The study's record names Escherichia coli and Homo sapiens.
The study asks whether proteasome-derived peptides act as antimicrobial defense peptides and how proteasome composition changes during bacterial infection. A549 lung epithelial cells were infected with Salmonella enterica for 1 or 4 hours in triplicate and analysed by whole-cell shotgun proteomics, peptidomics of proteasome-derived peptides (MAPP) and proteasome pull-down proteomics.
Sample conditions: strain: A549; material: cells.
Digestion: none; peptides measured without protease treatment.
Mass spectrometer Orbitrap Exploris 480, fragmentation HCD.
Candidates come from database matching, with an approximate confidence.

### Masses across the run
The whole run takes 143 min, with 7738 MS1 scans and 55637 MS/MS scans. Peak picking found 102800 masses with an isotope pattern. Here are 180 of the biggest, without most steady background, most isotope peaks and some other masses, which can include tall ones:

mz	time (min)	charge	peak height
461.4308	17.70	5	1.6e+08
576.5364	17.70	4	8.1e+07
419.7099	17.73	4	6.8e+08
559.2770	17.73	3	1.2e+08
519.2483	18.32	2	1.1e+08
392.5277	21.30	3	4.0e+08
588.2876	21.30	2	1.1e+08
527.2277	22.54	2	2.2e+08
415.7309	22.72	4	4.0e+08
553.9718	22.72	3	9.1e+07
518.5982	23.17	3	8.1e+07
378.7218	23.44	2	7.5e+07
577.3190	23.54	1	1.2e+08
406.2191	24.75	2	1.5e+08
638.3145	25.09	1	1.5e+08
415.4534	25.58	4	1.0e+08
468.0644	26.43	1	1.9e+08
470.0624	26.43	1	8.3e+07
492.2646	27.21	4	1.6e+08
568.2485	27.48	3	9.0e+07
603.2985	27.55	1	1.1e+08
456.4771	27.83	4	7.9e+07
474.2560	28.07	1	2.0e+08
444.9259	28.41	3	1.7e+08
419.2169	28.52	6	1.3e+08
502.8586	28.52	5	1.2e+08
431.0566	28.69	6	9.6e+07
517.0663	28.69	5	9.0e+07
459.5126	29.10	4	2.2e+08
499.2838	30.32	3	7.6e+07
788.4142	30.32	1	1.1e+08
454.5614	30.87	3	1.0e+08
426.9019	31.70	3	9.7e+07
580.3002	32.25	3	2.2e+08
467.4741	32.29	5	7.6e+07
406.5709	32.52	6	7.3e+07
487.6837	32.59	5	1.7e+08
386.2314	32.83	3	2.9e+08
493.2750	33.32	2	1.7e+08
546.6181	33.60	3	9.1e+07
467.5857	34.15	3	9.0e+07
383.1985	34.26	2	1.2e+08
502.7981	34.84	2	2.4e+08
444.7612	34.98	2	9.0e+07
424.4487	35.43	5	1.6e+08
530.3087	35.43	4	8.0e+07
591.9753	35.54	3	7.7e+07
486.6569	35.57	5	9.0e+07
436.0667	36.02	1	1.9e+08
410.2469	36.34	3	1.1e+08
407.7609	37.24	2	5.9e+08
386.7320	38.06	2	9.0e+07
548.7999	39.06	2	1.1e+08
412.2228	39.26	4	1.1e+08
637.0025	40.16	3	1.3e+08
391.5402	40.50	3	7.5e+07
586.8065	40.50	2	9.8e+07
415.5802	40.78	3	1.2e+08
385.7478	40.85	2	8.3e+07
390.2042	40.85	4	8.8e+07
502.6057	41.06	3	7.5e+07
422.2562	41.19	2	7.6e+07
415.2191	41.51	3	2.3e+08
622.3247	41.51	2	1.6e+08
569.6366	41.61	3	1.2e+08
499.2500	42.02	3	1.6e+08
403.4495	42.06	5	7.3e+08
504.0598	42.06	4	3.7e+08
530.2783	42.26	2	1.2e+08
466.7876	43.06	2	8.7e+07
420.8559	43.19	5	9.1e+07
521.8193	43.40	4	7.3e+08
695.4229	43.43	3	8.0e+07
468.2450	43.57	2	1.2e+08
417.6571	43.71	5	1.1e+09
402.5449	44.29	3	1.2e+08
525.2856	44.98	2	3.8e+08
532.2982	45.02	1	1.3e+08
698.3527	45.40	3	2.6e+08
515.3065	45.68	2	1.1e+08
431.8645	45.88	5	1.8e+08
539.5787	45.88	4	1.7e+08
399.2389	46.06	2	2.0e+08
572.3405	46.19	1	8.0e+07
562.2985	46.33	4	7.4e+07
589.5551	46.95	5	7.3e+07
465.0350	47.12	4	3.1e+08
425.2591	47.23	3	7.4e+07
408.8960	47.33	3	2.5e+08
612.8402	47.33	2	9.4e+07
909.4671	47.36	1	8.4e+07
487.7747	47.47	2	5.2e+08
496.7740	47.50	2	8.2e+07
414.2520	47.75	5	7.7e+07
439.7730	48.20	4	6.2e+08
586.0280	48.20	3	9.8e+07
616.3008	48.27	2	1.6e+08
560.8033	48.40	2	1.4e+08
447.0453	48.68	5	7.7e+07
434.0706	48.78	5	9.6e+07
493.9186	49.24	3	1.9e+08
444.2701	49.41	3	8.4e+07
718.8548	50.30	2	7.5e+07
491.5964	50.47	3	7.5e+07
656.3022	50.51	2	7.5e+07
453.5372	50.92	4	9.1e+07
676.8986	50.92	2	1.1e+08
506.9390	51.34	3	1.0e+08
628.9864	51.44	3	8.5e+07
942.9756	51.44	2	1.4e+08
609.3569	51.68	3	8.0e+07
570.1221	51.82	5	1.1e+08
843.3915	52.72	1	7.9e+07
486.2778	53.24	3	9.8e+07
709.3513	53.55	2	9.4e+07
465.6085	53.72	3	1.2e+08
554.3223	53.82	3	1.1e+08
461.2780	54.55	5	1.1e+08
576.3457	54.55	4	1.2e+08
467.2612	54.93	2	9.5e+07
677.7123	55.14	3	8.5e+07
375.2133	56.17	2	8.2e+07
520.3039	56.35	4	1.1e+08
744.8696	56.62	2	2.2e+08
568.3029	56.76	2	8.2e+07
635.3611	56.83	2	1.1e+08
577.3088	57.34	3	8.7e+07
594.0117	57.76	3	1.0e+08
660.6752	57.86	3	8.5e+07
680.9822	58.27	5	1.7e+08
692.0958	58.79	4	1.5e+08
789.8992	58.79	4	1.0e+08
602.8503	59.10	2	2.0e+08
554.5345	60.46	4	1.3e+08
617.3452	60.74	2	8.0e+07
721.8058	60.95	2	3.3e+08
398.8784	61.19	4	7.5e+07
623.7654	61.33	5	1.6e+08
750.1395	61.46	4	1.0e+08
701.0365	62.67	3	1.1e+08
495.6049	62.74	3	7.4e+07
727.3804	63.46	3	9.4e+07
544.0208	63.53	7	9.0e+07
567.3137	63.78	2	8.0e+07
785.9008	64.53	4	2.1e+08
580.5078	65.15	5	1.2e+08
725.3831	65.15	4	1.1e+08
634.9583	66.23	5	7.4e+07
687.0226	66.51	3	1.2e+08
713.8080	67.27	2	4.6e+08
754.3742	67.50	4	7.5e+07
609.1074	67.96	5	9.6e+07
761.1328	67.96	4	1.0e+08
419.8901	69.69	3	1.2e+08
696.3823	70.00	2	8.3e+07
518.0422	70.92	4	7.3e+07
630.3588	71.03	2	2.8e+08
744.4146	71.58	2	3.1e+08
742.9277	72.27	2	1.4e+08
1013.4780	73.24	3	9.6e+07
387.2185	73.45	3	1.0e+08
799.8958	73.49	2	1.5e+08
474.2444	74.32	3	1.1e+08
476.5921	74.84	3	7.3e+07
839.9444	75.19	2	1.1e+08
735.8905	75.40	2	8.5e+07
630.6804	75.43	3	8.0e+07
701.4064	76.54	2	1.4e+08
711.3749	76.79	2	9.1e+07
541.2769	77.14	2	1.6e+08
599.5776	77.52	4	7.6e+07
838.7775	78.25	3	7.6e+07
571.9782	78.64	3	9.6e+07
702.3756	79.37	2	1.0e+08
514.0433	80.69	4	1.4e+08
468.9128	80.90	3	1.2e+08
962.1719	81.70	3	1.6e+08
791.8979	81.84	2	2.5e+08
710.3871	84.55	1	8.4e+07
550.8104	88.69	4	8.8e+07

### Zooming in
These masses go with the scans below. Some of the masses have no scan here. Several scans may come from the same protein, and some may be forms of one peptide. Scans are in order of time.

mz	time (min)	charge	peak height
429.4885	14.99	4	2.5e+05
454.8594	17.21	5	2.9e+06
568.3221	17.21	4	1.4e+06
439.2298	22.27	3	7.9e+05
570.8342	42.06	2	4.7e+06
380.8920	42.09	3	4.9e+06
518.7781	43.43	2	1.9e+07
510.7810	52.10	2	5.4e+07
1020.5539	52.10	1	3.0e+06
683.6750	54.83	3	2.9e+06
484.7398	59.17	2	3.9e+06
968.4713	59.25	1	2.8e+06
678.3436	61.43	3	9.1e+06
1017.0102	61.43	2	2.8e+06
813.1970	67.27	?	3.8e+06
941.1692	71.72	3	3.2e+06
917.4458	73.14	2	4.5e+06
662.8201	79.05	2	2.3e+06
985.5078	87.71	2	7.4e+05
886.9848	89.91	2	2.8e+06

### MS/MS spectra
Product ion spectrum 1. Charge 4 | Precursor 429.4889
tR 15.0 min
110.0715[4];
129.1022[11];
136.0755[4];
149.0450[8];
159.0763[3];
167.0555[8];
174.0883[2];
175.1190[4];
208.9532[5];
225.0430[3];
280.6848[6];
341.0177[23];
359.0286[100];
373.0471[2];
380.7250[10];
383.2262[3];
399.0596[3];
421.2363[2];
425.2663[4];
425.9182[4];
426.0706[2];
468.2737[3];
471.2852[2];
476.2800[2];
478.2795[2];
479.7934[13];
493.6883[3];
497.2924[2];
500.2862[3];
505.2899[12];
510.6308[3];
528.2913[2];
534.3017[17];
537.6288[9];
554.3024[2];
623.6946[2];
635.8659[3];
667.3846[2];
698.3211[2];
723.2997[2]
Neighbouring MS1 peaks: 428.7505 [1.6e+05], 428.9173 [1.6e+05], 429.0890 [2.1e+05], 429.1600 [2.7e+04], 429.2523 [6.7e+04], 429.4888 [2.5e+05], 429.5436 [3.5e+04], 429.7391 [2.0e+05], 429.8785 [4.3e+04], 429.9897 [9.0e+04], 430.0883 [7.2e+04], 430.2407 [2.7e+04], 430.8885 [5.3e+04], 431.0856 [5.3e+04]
Proposed sequence: NSSRPSQVVAETRKR, probability 99%
Protein: Elongation factor 2 (EEF2, P13639)
Peak identities: 174.0883 (a2), 175.1190 (y1), 280.6848 (y4++), 380.7250 (y6++), 471.2852 (y8-NH3++), 476.2800 (y12+++), 479.7934 (y8++), 505.2899 (y13+++), 534.3017 (y14+++), 635.8659 (y11++)

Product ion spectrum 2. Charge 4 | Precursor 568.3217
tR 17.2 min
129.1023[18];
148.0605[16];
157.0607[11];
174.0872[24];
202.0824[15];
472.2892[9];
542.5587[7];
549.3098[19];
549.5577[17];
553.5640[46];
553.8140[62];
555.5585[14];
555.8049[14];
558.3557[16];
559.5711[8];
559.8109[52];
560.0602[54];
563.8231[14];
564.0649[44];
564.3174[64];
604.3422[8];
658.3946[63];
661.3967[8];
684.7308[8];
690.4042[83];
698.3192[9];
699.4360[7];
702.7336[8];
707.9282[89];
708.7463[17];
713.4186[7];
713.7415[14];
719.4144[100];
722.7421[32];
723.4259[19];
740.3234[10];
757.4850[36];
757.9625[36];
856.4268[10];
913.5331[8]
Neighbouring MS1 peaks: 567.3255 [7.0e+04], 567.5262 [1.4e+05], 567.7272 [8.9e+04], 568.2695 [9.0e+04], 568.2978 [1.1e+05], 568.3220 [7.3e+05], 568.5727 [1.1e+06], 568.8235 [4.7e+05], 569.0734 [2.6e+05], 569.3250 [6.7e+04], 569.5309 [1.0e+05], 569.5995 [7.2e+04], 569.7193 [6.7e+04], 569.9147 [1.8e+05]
Against scan 1, this peptide measures about 555.33 Da heavier. Shifted by that mass, divided by the ion's charge: that scan's y4++ to 558.3557 (y9++ here), y6++ to 658.3946 (y11++ here), y11++ to 913.5331 (y16++ here), y12+++ to 661.3967 (y17+++ here), y13+++ to 690.4042 (y18+++ here).
Proposed sequence: NSSRPSQVVAETRKRKGLKE, probability 90%
Protein: Elongation factor 2 (EEF2, P13639)
Peak identities: 148.0605 (y1), 174.0872 (a2), 202.0824 (b2), 472.2892 (y12+++), 558.3557 (y9++), 563.8231 (parent-H2O++++), 564.0649 (parent-NH3++++), 564.3174 (parent-NH3++++ isotope), 658.3946 (y11++), 661.3967 (y17+++), 690.4042 (y18+++), 707.9282 (y12++), 719.4144 (y19+++), 856.4268 (b8), 913.5331 (y16++)

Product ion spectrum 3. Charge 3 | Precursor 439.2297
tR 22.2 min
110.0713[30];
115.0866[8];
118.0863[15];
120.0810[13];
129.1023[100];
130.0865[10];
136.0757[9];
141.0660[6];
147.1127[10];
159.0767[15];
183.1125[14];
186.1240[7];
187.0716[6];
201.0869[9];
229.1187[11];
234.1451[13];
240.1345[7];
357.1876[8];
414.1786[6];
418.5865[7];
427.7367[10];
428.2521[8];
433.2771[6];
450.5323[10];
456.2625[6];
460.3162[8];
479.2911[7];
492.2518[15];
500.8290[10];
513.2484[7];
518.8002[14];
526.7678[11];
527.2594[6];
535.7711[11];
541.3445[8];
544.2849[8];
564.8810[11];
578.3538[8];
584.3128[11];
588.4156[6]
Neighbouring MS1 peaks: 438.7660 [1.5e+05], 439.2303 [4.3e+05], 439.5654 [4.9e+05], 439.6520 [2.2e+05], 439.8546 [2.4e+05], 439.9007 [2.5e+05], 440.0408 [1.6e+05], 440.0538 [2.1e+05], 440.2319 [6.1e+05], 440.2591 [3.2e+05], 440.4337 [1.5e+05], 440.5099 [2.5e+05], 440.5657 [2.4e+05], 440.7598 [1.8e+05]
Proposed sequence: KRGHVFEESQV, probability 99%
Protein: Elongation factor 2 (EEF2, P13639)
Peak identities: 110.0713 (imm H), 118.0863 (y1), 120.0810 (imm F), 229.1187 (y2-NH3), 427.7367 (b7++), 479.2911 (b4), 492.2518 (b8++), 513.2484 (int. HVFE), 526.7678 (b9-H2O++), 527.2594 (b9-NH3++), 535.7711 (b9++), 578.3538 (b5)

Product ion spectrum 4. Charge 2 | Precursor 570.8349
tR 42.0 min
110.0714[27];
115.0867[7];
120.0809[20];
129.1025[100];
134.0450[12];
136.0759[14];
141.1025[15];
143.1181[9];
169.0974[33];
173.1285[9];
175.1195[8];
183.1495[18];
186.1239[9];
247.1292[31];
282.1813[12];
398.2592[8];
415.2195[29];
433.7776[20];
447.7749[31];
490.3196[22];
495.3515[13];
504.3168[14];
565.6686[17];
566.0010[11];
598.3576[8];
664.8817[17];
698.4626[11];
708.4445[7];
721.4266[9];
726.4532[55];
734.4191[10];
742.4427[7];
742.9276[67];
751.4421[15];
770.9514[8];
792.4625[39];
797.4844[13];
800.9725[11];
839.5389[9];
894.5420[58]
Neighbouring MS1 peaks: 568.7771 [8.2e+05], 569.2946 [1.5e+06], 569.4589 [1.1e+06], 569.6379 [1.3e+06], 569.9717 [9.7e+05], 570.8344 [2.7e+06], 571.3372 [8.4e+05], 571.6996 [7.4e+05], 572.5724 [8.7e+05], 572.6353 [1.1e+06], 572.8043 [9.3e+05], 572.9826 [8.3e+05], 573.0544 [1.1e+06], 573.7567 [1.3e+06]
Proposed sequence: KGLKEGIPALD, probability 90%
Protein: Elongation factor 2 (EEF2, P13639)
Peak identities: 134.0450 (y1), 169.0974 (b2-NH3), 186.1239 (b2), 247.1292 (y2), 282.1813 (b3-NH3), 415.2195 (y4), 447.7749 (b9++), 504.3168 (b10++), 708.4445 (b7-H2O), 726.4532 (b7), 894.5420 (b9)

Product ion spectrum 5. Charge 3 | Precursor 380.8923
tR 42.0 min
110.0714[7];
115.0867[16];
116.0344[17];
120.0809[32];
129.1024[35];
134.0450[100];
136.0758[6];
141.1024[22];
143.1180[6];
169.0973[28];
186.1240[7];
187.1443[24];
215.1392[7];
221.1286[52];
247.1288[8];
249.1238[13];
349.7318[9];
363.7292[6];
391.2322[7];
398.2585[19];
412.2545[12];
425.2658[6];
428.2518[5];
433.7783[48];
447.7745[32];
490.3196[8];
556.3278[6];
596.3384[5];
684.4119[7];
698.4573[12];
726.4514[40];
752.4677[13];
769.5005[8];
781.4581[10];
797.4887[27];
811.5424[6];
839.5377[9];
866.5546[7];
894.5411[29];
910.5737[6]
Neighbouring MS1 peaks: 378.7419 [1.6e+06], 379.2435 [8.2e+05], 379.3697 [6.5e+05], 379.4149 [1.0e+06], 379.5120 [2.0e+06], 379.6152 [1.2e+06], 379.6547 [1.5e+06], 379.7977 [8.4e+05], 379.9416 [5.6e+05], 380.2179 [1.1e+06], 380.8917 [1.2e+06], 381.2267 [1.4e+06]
The same neutral mass as scan 4, at another charge and at about the same time. Recurring here: scan 4's b2, b7, b9, b9++, y1 and y2.
Proposed sequence: KGLKEGIPALD, probability 99%
Protein: Elongation factor 2 (EEF2, P13639)
Peak identities: 116.0344 (y1-H2O), 134.0450 (y1), 141.1024 (b3-H2O++), 169.0973 (b2-NH3), 186.1240 (b2), 247.1288 (y2), 363.7292 (b7++), 412.2545 (b8++), 428.2518 (int. GLKE), 447.7745 (b9++), 596.3384 (b6-NH3), 698.4573 (a7), 726.4514 (b7), 894.5411 (b9)

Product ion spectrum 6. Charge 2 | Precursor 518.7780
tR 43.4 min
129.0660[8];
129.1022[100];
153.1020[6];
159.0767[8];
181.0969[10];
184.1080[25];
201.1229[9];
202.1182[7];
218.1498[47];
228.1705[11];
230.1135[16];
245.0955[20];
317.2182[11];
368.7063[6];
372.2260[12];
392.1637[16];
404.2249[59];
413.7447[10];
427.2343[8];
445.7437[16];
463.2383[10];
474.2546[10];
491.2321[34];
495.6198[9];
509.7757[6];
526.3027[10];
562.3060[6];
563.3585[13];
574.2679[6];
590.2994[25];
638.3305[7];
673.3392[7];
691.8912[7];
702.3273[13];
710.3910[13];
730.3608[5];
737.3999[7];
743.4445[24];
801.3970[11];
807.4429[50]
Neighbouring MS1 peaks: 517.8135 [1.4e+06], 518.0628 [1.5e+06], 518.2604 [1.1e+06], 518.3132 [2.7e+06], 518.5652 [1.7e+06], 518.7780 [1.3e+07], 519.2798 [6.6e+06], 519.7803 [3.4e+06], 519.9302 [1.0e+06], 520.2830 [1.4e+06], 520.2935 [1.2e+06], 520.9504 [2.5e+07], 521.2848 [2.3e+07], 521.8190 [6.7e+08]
Proposed sequence: AGTPM[Oxidation]FVVKA, probability 99%
Protein: Elongation factor 2 (EEF2, P13639)
Peak identities: 129.0660 (b2), 159.0767 (int. GT), 201.1229 (y2-NH3), 202.1182 (a3), 218.1498 (y2), 228.1705 (int. VK), 230.1135 (b3), 245.0955 (int. PM[Oxidation]), 317.2182 (y3), 372.2260 (y7-CH4SO++), 392.1637 (int. PM[Oxidation]F), 404.2249 (y7++), 445.7437 (y8-H2O++), 474.2546 (b9++), 491.2321 (int. PM[Oxidation]FV), 509.7757 (parent-H2O++), 563.3585 (y5), 590.2994 (int. PM[Oxidation]FVV), 702.3273 (b7-H2O), 710.3910 (y6), 743.4445 (y7-CH4SO), 801.3970 (b8-H2O), 807.4429 (y7)

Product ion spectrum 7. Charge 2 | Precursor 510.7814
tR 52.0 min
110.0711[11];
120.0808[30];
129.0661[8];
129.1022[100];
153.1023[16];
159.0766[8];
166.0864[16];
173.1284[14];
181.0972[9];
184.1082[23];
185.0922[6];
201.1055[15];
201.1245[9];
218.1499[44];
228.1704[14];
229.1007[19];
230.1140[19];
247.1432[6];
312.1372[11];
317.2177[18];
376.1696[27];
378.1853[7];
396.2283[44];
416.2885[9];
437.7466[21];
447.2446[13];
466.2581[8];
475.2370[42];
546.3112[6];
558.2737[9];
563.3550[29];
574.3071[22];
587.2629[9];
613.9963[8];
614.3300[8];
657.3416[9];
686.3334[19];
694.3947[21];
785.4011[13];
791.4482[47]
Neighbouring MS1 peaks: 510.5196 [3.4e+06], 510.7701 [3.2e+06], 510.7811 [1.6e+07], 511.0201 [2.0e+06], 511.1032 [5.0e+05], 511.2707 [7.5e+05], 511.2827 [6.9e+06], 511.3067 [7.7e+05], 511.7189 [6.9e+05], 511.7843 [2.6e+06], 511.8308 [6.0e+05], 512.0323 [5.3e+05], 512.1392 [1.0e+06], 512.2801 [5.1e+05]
Relative to scan 6, the neutral mass is about 15.99 Da lighter. Shared peaks include scan 6's b2, b3, y2, y3 and y5. Moved by the same mass, divided by the ion's charge: that scan's b9++ to 466.2581, y6 to 694.3947, y7 to 791.4482, y7++ to 396.2283.
Proposed sequence: AGTPMFVVKA, probability 99%
Protein: Elongation factor 2 (EEF2, P13639)
Peak identities: 120.0808 (imm F), 129.0661 (b2), 159.0766 (int. GT), 201.1055 (int. PM-CO), 201.1245 (y2-NH3), 218.1499 (y2), 228.1704 (int. VK), 229.1007 (int. PM), 230.1140 (b3), 247.1432 (int. FV), 317.2177 (y3), 376.1696 (int. PMF), 378.1853 (int. MFV), 396.2283 (y7++), 416.2885 (y4), 437.7466 (y8-H2O++), 466.2581 (b9++), 475.2370 (int. PMFV), 563.3550 (y5), 574.3071 (int. PMFVV), 587.2629 (b6-H2O), 686.3334 (b7-H2O), 694.3947 (y6), 785.4011 (b8-H2O), 791.4482 (y7)

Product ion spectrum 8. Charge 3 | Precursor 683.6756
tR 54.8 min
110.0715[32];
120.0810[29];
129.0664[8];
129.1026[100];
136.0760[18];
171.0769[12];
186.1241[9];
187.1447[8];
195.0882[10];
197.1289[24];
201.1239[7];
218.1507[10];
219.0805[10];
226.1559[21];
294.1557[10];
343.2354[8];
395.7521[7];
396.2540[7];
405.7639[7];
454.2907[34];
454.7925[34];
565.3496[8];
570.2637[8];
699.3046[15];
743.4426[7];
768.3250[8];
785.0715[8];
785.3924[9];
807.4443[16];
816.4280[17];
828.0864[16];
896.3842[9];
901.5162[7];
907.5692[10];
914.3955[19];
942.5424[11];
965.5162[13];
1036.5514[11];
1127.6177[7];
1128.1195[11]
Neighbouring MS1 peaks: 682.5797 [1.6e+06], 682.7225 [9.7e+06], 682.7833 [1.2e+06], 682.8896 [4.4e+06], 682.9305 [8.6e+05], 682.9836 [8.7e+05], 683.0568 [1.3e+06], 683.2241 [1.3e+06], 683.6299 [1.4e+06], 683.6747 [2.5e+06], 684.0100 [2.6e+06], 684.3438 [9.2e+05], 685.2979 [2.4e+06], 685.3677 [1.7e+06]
Proposed sequence: GHVFEESQVAGTPM[Oxidation]FVVKA, probability 99%
Protein: Elongation factor 2 (EEF2, P13639)
Peak identities: 110.0715 (imm H), 120.0810 (imm F), 195.0882 (b2), 201.1239 (y2-NH3), 218.1507 (y2), 294.1557 (b3), 570.2637 (b5), 699.3046 (b6), 743.4426 (y7-CH4SO), 768.3250 (b7-H2O), 807.4443 (y7), 896.3842 (b8-H2O), 901.5162 (y9-CH4SO), 914.3955 (b8), 965.5162 (y9), 1036.5514 (y10)

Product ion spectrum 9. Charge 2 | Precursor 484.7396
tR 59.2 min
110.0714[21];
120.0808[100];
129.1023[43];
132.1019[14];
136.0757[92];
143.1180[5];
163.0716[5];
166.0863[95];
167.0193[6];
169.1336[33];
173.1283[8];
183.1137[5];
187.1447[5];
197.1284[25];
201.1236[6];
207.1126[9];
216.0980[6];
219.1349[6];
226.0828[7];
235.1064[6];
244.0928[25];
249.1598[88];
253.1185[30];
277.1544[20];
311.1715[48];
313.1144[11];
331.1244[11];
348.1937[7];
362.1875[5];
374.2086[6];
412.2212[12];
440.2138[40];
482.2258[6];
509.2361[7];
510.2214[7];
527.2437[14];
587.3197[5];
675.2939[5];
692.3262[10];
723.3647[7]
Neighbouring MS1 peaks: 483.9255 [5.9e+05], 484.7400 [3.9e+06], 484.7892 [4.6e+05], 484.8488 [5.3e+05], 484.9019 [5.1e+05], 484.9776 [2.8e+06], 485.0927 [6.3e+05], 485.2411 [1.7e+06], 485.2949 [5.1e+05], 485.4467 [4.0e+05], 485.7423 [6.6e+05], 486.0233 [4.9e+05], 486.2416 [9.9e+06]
Proposed sequence: YLPVNESF, probability 98%
Protein: Elongation factor 2 (EEF2, P13639)
Peak identities: 120.0808 (imm F), 136.0757 (imm Y), 166.0863 (y1), 169.1336 (int. PV-CO), 197.1284 (int. PV), 216.0980 (int. NE-CO), 226.0828 (int. NE-H2O), 235.1064 (y2-H2O), 244.0928 (int. NE), 249.1598 (a2), 253.1185 (y2), 277.1544 (b2), 311.1715 (int. PVN), 313.1144 (int. NES-H2O), 331.1244 (int. NES), 374.2086 (b3), 440.2138 (int. PVNE), 527.2437 (int. PVNES), 587.3197 (b5), 675.2939 (y6-NH3), 692.3262 (y6)

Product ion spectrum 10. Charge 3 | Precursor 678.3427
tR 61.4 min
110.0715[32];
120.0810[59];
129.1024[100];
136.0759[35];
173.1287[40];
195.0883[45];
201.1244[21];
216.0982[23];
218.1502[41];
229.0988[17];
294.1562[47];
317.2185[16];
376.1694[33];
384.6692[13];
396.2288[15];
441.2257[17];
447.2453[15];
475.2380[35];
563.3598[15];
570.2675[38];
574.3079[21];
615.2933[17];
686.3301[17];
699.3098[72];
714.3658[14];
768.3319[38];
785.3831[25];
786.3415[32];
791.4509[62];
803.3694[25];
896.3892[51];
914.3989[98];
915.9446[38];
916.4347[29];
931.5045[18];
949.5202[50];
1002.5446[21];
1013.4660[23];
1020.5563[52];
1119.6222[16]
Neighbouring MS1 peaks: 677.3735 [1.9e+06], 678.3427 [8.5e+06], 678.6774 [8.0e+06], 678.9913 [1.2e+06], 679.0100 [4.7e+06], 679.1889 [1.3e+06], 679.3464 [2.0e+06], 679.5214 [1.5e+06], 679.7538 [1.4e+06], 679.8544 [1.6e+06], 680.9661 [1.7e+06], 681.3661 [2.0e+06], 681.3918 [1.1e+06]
Against scan 8, this peptide measures about 16.00 Da lighter. Recurring here: that scan's b2, b3, b5, b6, b8 and y2. Shifted by that mass: that scan's y7 to 791.4509, y9 to 949.5202, y10 to 1020.5563.
Proposed sequence: GHVFEESQVAGTPMFVVKA, probability 99%
Protein: Elongation factor 2 (EEF2, P13639)
Peak identities: 110.0715 (imm H), 120.0810 (imm F), 195.0883 (b2), 201.1244 (y2-NH3), 216.0982 (int. SQ), 218.1502 (y2), 229.0988 (int. PM), 294.1562 (b3), 317.2185 (y3), 376.1694 (int. PMF), 384.6692 (b7-H2O++), 396.2288 (y7++), 441.2257 (b4), 475.2380 (int. PMFV), 563.3598 (y5), 570.2675 (b5), 574.3079 (int. PMFVV), 699.3098 (b6), 768.3319 (b7-H2O), 786.3415 (b7), 791.4509 (y7), 896.3892 (b8-H2O), 914.3989 (b8), 931.5045 (y9-H2O), 949.5202 (y9), 1002.5446 (y10-H2O), 1013.4660 (b9), 1020.5563 (y10), 1119.6222 (y11)

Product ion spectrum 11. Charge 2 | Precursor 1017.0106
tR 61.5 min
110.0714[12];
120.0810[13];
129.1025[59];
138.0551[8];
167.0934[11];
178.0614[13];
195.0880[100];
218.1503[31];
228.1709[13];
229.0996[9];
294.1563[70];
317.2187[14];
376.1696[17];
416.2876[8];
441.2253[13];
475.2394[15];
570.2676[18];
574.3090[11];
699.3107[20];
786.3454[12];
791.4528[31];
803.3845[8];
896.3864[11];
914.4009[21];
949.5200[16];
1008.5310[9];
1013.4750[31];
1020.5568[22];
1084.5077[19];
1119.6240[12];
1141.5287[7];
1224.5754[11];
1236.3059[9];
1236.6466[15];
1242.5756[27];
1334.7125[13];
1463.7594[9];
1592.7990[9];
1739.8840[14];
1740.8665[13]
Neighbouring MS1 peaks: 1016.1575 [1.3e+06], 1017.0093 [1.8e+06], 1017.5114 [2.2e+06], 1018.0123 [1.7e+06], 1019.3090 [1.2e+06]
The same neutral mass as scan 10, in a different charge state and at about the same time. The peaks in common include that scan's b8, b9, y2, y3, y7, y9, y10 and y11.
Proposed sequence: GHVFEESQVAGTPMFVVKA, probability 99%
Protein: Elongation factor 2 (EEF2, P13639)
Peak identities: 110.0714 (imm H), 120.0810 (imm F), 167.0934 (a2), 195.0880 (b2), 218.1503 (y2), 228.1709 (int. VK), 229.0996 (int. PM), 294.1563 (b3), 317.2187 (y3), 376.1696 (int. PMF), 416.2876 (y4), 441.2253 (b4), 475.2394 (int. PMFV), 570.2676 (b5), 574.3090 (int. PMFVV), 699.3107 (b6), 786.3454 (b7), 791.4528 (y7), 896.3864 (b8-H2O), 914.4009 (b8), 949.5200 (y9), 1013.4750 (b9), 1020.5568 (y10), 1084.5077 (b10), 1119.6240 (y11), 1141.5287 (b11), 1224.5754 (b12-H2O), 1242.5756 (b12), 1334.7125 (y13), 1463.7594 (y14), 1592.7990 (y15), 1739.8840 (y16)

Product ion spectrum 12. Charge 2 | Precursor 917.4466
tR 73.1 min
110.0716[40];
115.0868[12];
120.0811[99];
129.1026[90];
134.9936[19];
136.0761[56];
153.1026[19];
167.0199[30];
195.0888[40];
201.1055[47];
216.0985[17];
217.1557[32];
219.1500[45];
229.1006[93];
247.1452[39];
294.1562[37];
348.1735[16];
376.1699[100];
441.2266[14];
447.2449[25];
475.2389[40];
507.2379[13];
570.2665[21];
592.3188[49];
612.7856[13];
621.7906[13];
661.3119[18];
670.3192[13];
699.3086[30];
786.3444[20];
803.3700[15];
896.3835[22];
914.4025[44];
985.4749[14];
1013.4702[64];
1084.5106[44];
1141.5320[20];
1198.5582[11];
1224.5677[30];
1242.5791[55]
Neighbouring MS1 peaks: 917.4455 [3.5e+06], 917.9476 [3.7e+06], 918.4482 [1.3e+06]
Relative to scan 10, this peptide measures about 199.13 Da lighter. Recurring here: that scan's b2, b3, b4, b5, b6, b7, b8 and b9. Shifted by that mass: scan 10's y7 to 592.3188 (y5 here).
Proposed sequence: GHVFEESQVAGTPMFVV, probability 99%
Protein: Elongation factor 2 (EEF2, P13639)
Peak identities: 110.0716 (imm H), 120.0811 (imm F), 195.0888 (b2), 201.1055 (int. PM-CO), 216.0985 (int. SQ), 217.1557 (y2), 219.1500 (int. VF-CO), 229.1006 (int. PM), 247.1452 (int. VF), 294.1562 (b3), 376.1699 (int. PMF), 441.2266 (b4), 475.2389 (int. PMFV), 507.2379 (b9++), 570.2665 (b5), 592.3188 (y5), 612.7856 (b12-H2O++), 621.7906 (b12++), 661.3119 (b13-H2O++), 670.3192 (b13++), 699.3086 (b6), 786.3444 (b7), 896.3835 (b8-H2O), 914.4025 (b8), 985.4749 (a9), 1013.4702 (b9), 1084.5106 (b10), 1141.5320 (b11), 1224.5677 (b12-H2O), 1242.5791 (b12)

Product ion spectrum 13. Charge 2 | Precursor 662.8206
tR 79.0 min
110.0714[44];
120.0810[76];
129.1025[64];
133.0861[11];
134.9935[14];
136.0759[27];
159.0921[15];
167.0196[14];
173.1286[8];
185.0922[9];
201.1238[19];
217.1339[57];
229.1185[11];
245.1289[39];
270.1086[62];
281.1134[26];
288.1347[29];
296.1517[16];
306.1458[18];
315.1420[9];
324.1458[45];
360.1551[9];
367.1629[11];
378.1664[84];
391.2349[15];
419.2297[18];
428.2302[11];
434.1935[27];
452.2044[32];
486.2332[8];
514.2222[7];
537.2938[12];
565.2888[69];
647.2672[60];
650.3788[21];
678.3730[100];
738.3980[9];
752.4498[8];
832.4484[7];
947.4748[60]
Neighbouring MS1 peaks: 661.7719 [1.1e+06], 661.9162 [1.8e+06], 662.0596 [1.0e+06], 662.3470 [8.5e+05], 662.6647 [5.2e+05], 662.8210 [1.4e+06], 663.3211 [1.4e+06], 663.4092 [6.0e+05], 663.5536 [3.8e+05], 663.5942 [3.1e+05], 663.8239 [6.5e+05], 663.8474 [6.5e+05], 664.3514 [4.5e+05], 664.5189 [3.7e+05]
Proposed sequence: HWQILPGDPFD, probability 99%
Protein: Elongation factor 2 (EEF2, P13639)
Peak identities: 110.0714 (imm H), 120.0810 (imm F), 159.0921 (imm W), 217.1339 (int. PF-CO), 245.1289 (int. PF), 270.1086 (int. PGD), 281.1134 (y2), 296.1517 (a2), 324.1458 (b2), 360.1551 (y3-H2O), 367.1629 (int. PGDP), 378.1664 (y3), 428.2302 (int. WQI), 434.1935 (b3-H2O), 452.2044 (b3), 537.2938 (a4), 565.2888 (b4), 647.2672 (y6), 650.3788 (a5), 678.3730 (b5), 832.4484 (b7), 947.4748 (b8)

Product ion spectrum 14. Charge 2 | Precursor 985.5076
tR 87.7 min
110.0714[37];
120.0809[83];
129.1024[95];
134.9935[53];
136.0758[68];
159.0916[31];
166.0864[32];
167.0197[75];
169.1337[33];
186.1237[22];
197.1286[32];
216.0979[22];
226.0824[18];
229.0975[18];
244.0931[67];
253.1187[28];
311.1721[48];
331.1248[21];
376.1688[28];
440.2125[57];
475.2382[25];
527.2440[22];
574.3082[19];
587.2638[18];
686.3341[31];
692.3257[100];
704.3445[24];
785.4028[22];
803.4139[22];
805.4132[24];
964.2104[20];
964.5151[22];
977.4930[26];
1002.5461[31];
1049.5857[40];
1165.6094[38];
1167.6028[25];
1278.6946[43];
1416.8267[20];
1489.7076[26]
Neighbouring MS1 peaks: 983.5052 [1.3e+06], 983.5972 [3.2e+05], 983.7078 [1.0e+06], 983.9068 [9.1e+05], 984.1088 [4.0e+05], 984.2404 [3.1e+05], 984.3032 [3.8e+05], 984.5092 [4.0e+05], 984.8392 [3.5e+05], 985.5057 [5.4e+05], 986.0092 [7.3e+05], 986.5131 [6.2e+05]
Against scan 9, this peptide measures about 1001.54 Da heavier. The peaks in common include scan 9's y1, y2 and y6. Shifted by that mass: that scan's b2 to 1278.6946 (b12 here).
Proposed sequence: AGTPMFVVKAYLPVNESF, probability 90%
Protein: Elongation factor 2 (EEF2, P13639)
Peak identities: 120.0809 (imm F), 136.0758 (imm Y), 166.0864 (y1), 169.1337 (int. PV-CO), 197.1286 (int. PV), 216.0979 (int. NE-CO), 226.0824 (int. NE-H2O), 244.0931 (int. NE), 253.1187 (y2), 311.1721 (int. PVN), 331.1248 (int. NES), 376.1688 (int. PMF), 440.2125 (int. PVNE), 475.2382 (int. PMFV), 527.2440 (int. PVNES), 574.3082 (b11-H2O++), 587.2638 (b6-H2O), 686.3341 (b7-H2O), 692.3257 (y6), 704.3445 (b7), 785.4028 (b8-H2O), 803.4139 (b8), 805.4132 (y7), 1002.5461 (b10), 1165.6094 (b11), 1167.6028 (y10), 1278.6946 (b12)

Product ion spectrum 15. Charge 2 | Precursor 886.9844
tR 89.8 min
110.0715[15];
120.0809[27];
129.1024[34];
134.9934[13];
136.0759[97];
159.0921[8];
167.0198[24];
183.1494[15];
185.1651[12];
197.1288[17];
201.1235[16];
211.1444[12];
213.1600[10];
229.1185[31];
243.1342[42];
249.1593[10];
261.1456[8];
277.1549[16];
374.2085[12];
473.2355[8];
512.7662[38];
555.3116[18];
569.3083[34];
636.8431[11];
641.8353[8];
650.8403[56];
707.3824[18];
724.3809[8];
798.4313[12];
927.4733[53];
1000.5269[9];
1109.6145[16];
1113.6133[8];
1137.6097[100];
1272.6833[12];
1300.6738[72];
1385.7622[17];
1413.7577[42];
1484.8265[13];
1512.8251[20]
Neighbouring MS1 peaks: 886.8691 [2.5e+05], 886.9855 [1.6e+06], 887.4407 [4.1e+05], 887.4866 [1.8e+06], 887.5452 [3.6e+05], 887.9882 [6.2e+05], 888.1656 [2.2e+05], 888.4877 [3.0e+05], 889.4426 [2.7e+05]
Proposed sequence: TAQPRLMEPIYLVEI, probability 99%
Protein: Elongation factor 2 (EEF2, P13639)
Peak identities: 136.0759 (imm Y), 183.1494 (int. PI-CO), 185.1651 (int. LV-CO), 201.1235 (int. VE-CO), 211.1444 (int. PI), 213.1600 (int. LV), 229.1185 (int. VE), 243.1342 (y2-H2O), 249.1593 (int. IY-CO), 261.1456 (y2), 277.1549 (int. IY), 374.2085 (int. PIY), 512.7662 (b9++), 569.3083 (b10++), 641.8353 (b11-H2O++), 650.8403 (b11++), 707.3824 (b12++), 724.3809 (int. PRLMEP), 798.4313 (b7), 927.4733 (b8), 1109.6145 (a10), 1137.6097 (b10), 1272.6833 (a11), 1300.6738 (b11), 1385.7622 (a12), 1413.7577 (b12), 1484.8265 (a13), 1512.8251 (b13)

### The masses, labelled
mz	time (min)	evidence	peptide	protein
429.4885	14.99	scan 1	NSSRPSQVVAETRKR	EEF2
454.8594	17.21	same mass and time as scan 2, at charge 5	NSSRPSQVVAETRKRKGLKE	EEF2
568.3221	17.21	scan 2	NSSRPSQVVAETRKRKGLKE	EEF2
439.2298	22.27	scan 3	KRGHVFEESQV	EEF2
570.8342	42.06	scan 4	KGLKEGIPALD	EEF2
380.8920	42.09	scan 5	KGLKEGIPALD	EEF2
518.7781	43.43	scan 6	AGTPM[Oxidation]FVVKA	EEF2
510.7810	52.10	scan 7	AGTPMFVVKA	EEF2
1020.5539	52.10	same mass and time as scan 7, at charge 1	AGTPMFVVKA	EEF2
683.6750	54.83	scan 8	GHVFEESQVAGTPM[Oxidation]FVVKA	EEF2
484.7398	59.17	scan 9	YLPVNESF	EEF2
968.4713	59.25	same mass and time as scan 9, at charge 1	YLPVNESF	EEF2
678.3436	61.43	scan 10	GHVFEESQVAGTPMFVVKA	EEF2
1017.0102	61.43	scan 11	GHVFEESQVAGTPMFVVKA	EEF2
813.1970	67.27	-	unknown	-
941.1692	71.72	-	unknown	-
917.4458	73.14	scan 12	GHVFEESQVAGTPMFVV	EEF2
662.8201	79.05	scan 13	HWQILPGDPFD	EEF2
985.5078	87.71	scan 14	AGTPMFVVKAYLPVNESF	EEF2
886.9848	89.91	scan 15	TAQPRLMEPIYLVEI	EEF2

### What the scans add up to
- Scans 1, 2, 3, 4, 5, 6, 7, 8, 9, 10, 11, 12, 13, 14 and 15: 11 peptides of Elongation factor 2 (EEF2, P13639). These scans cover residues 735-749, 766-794 and 816-852 of its 858 residues.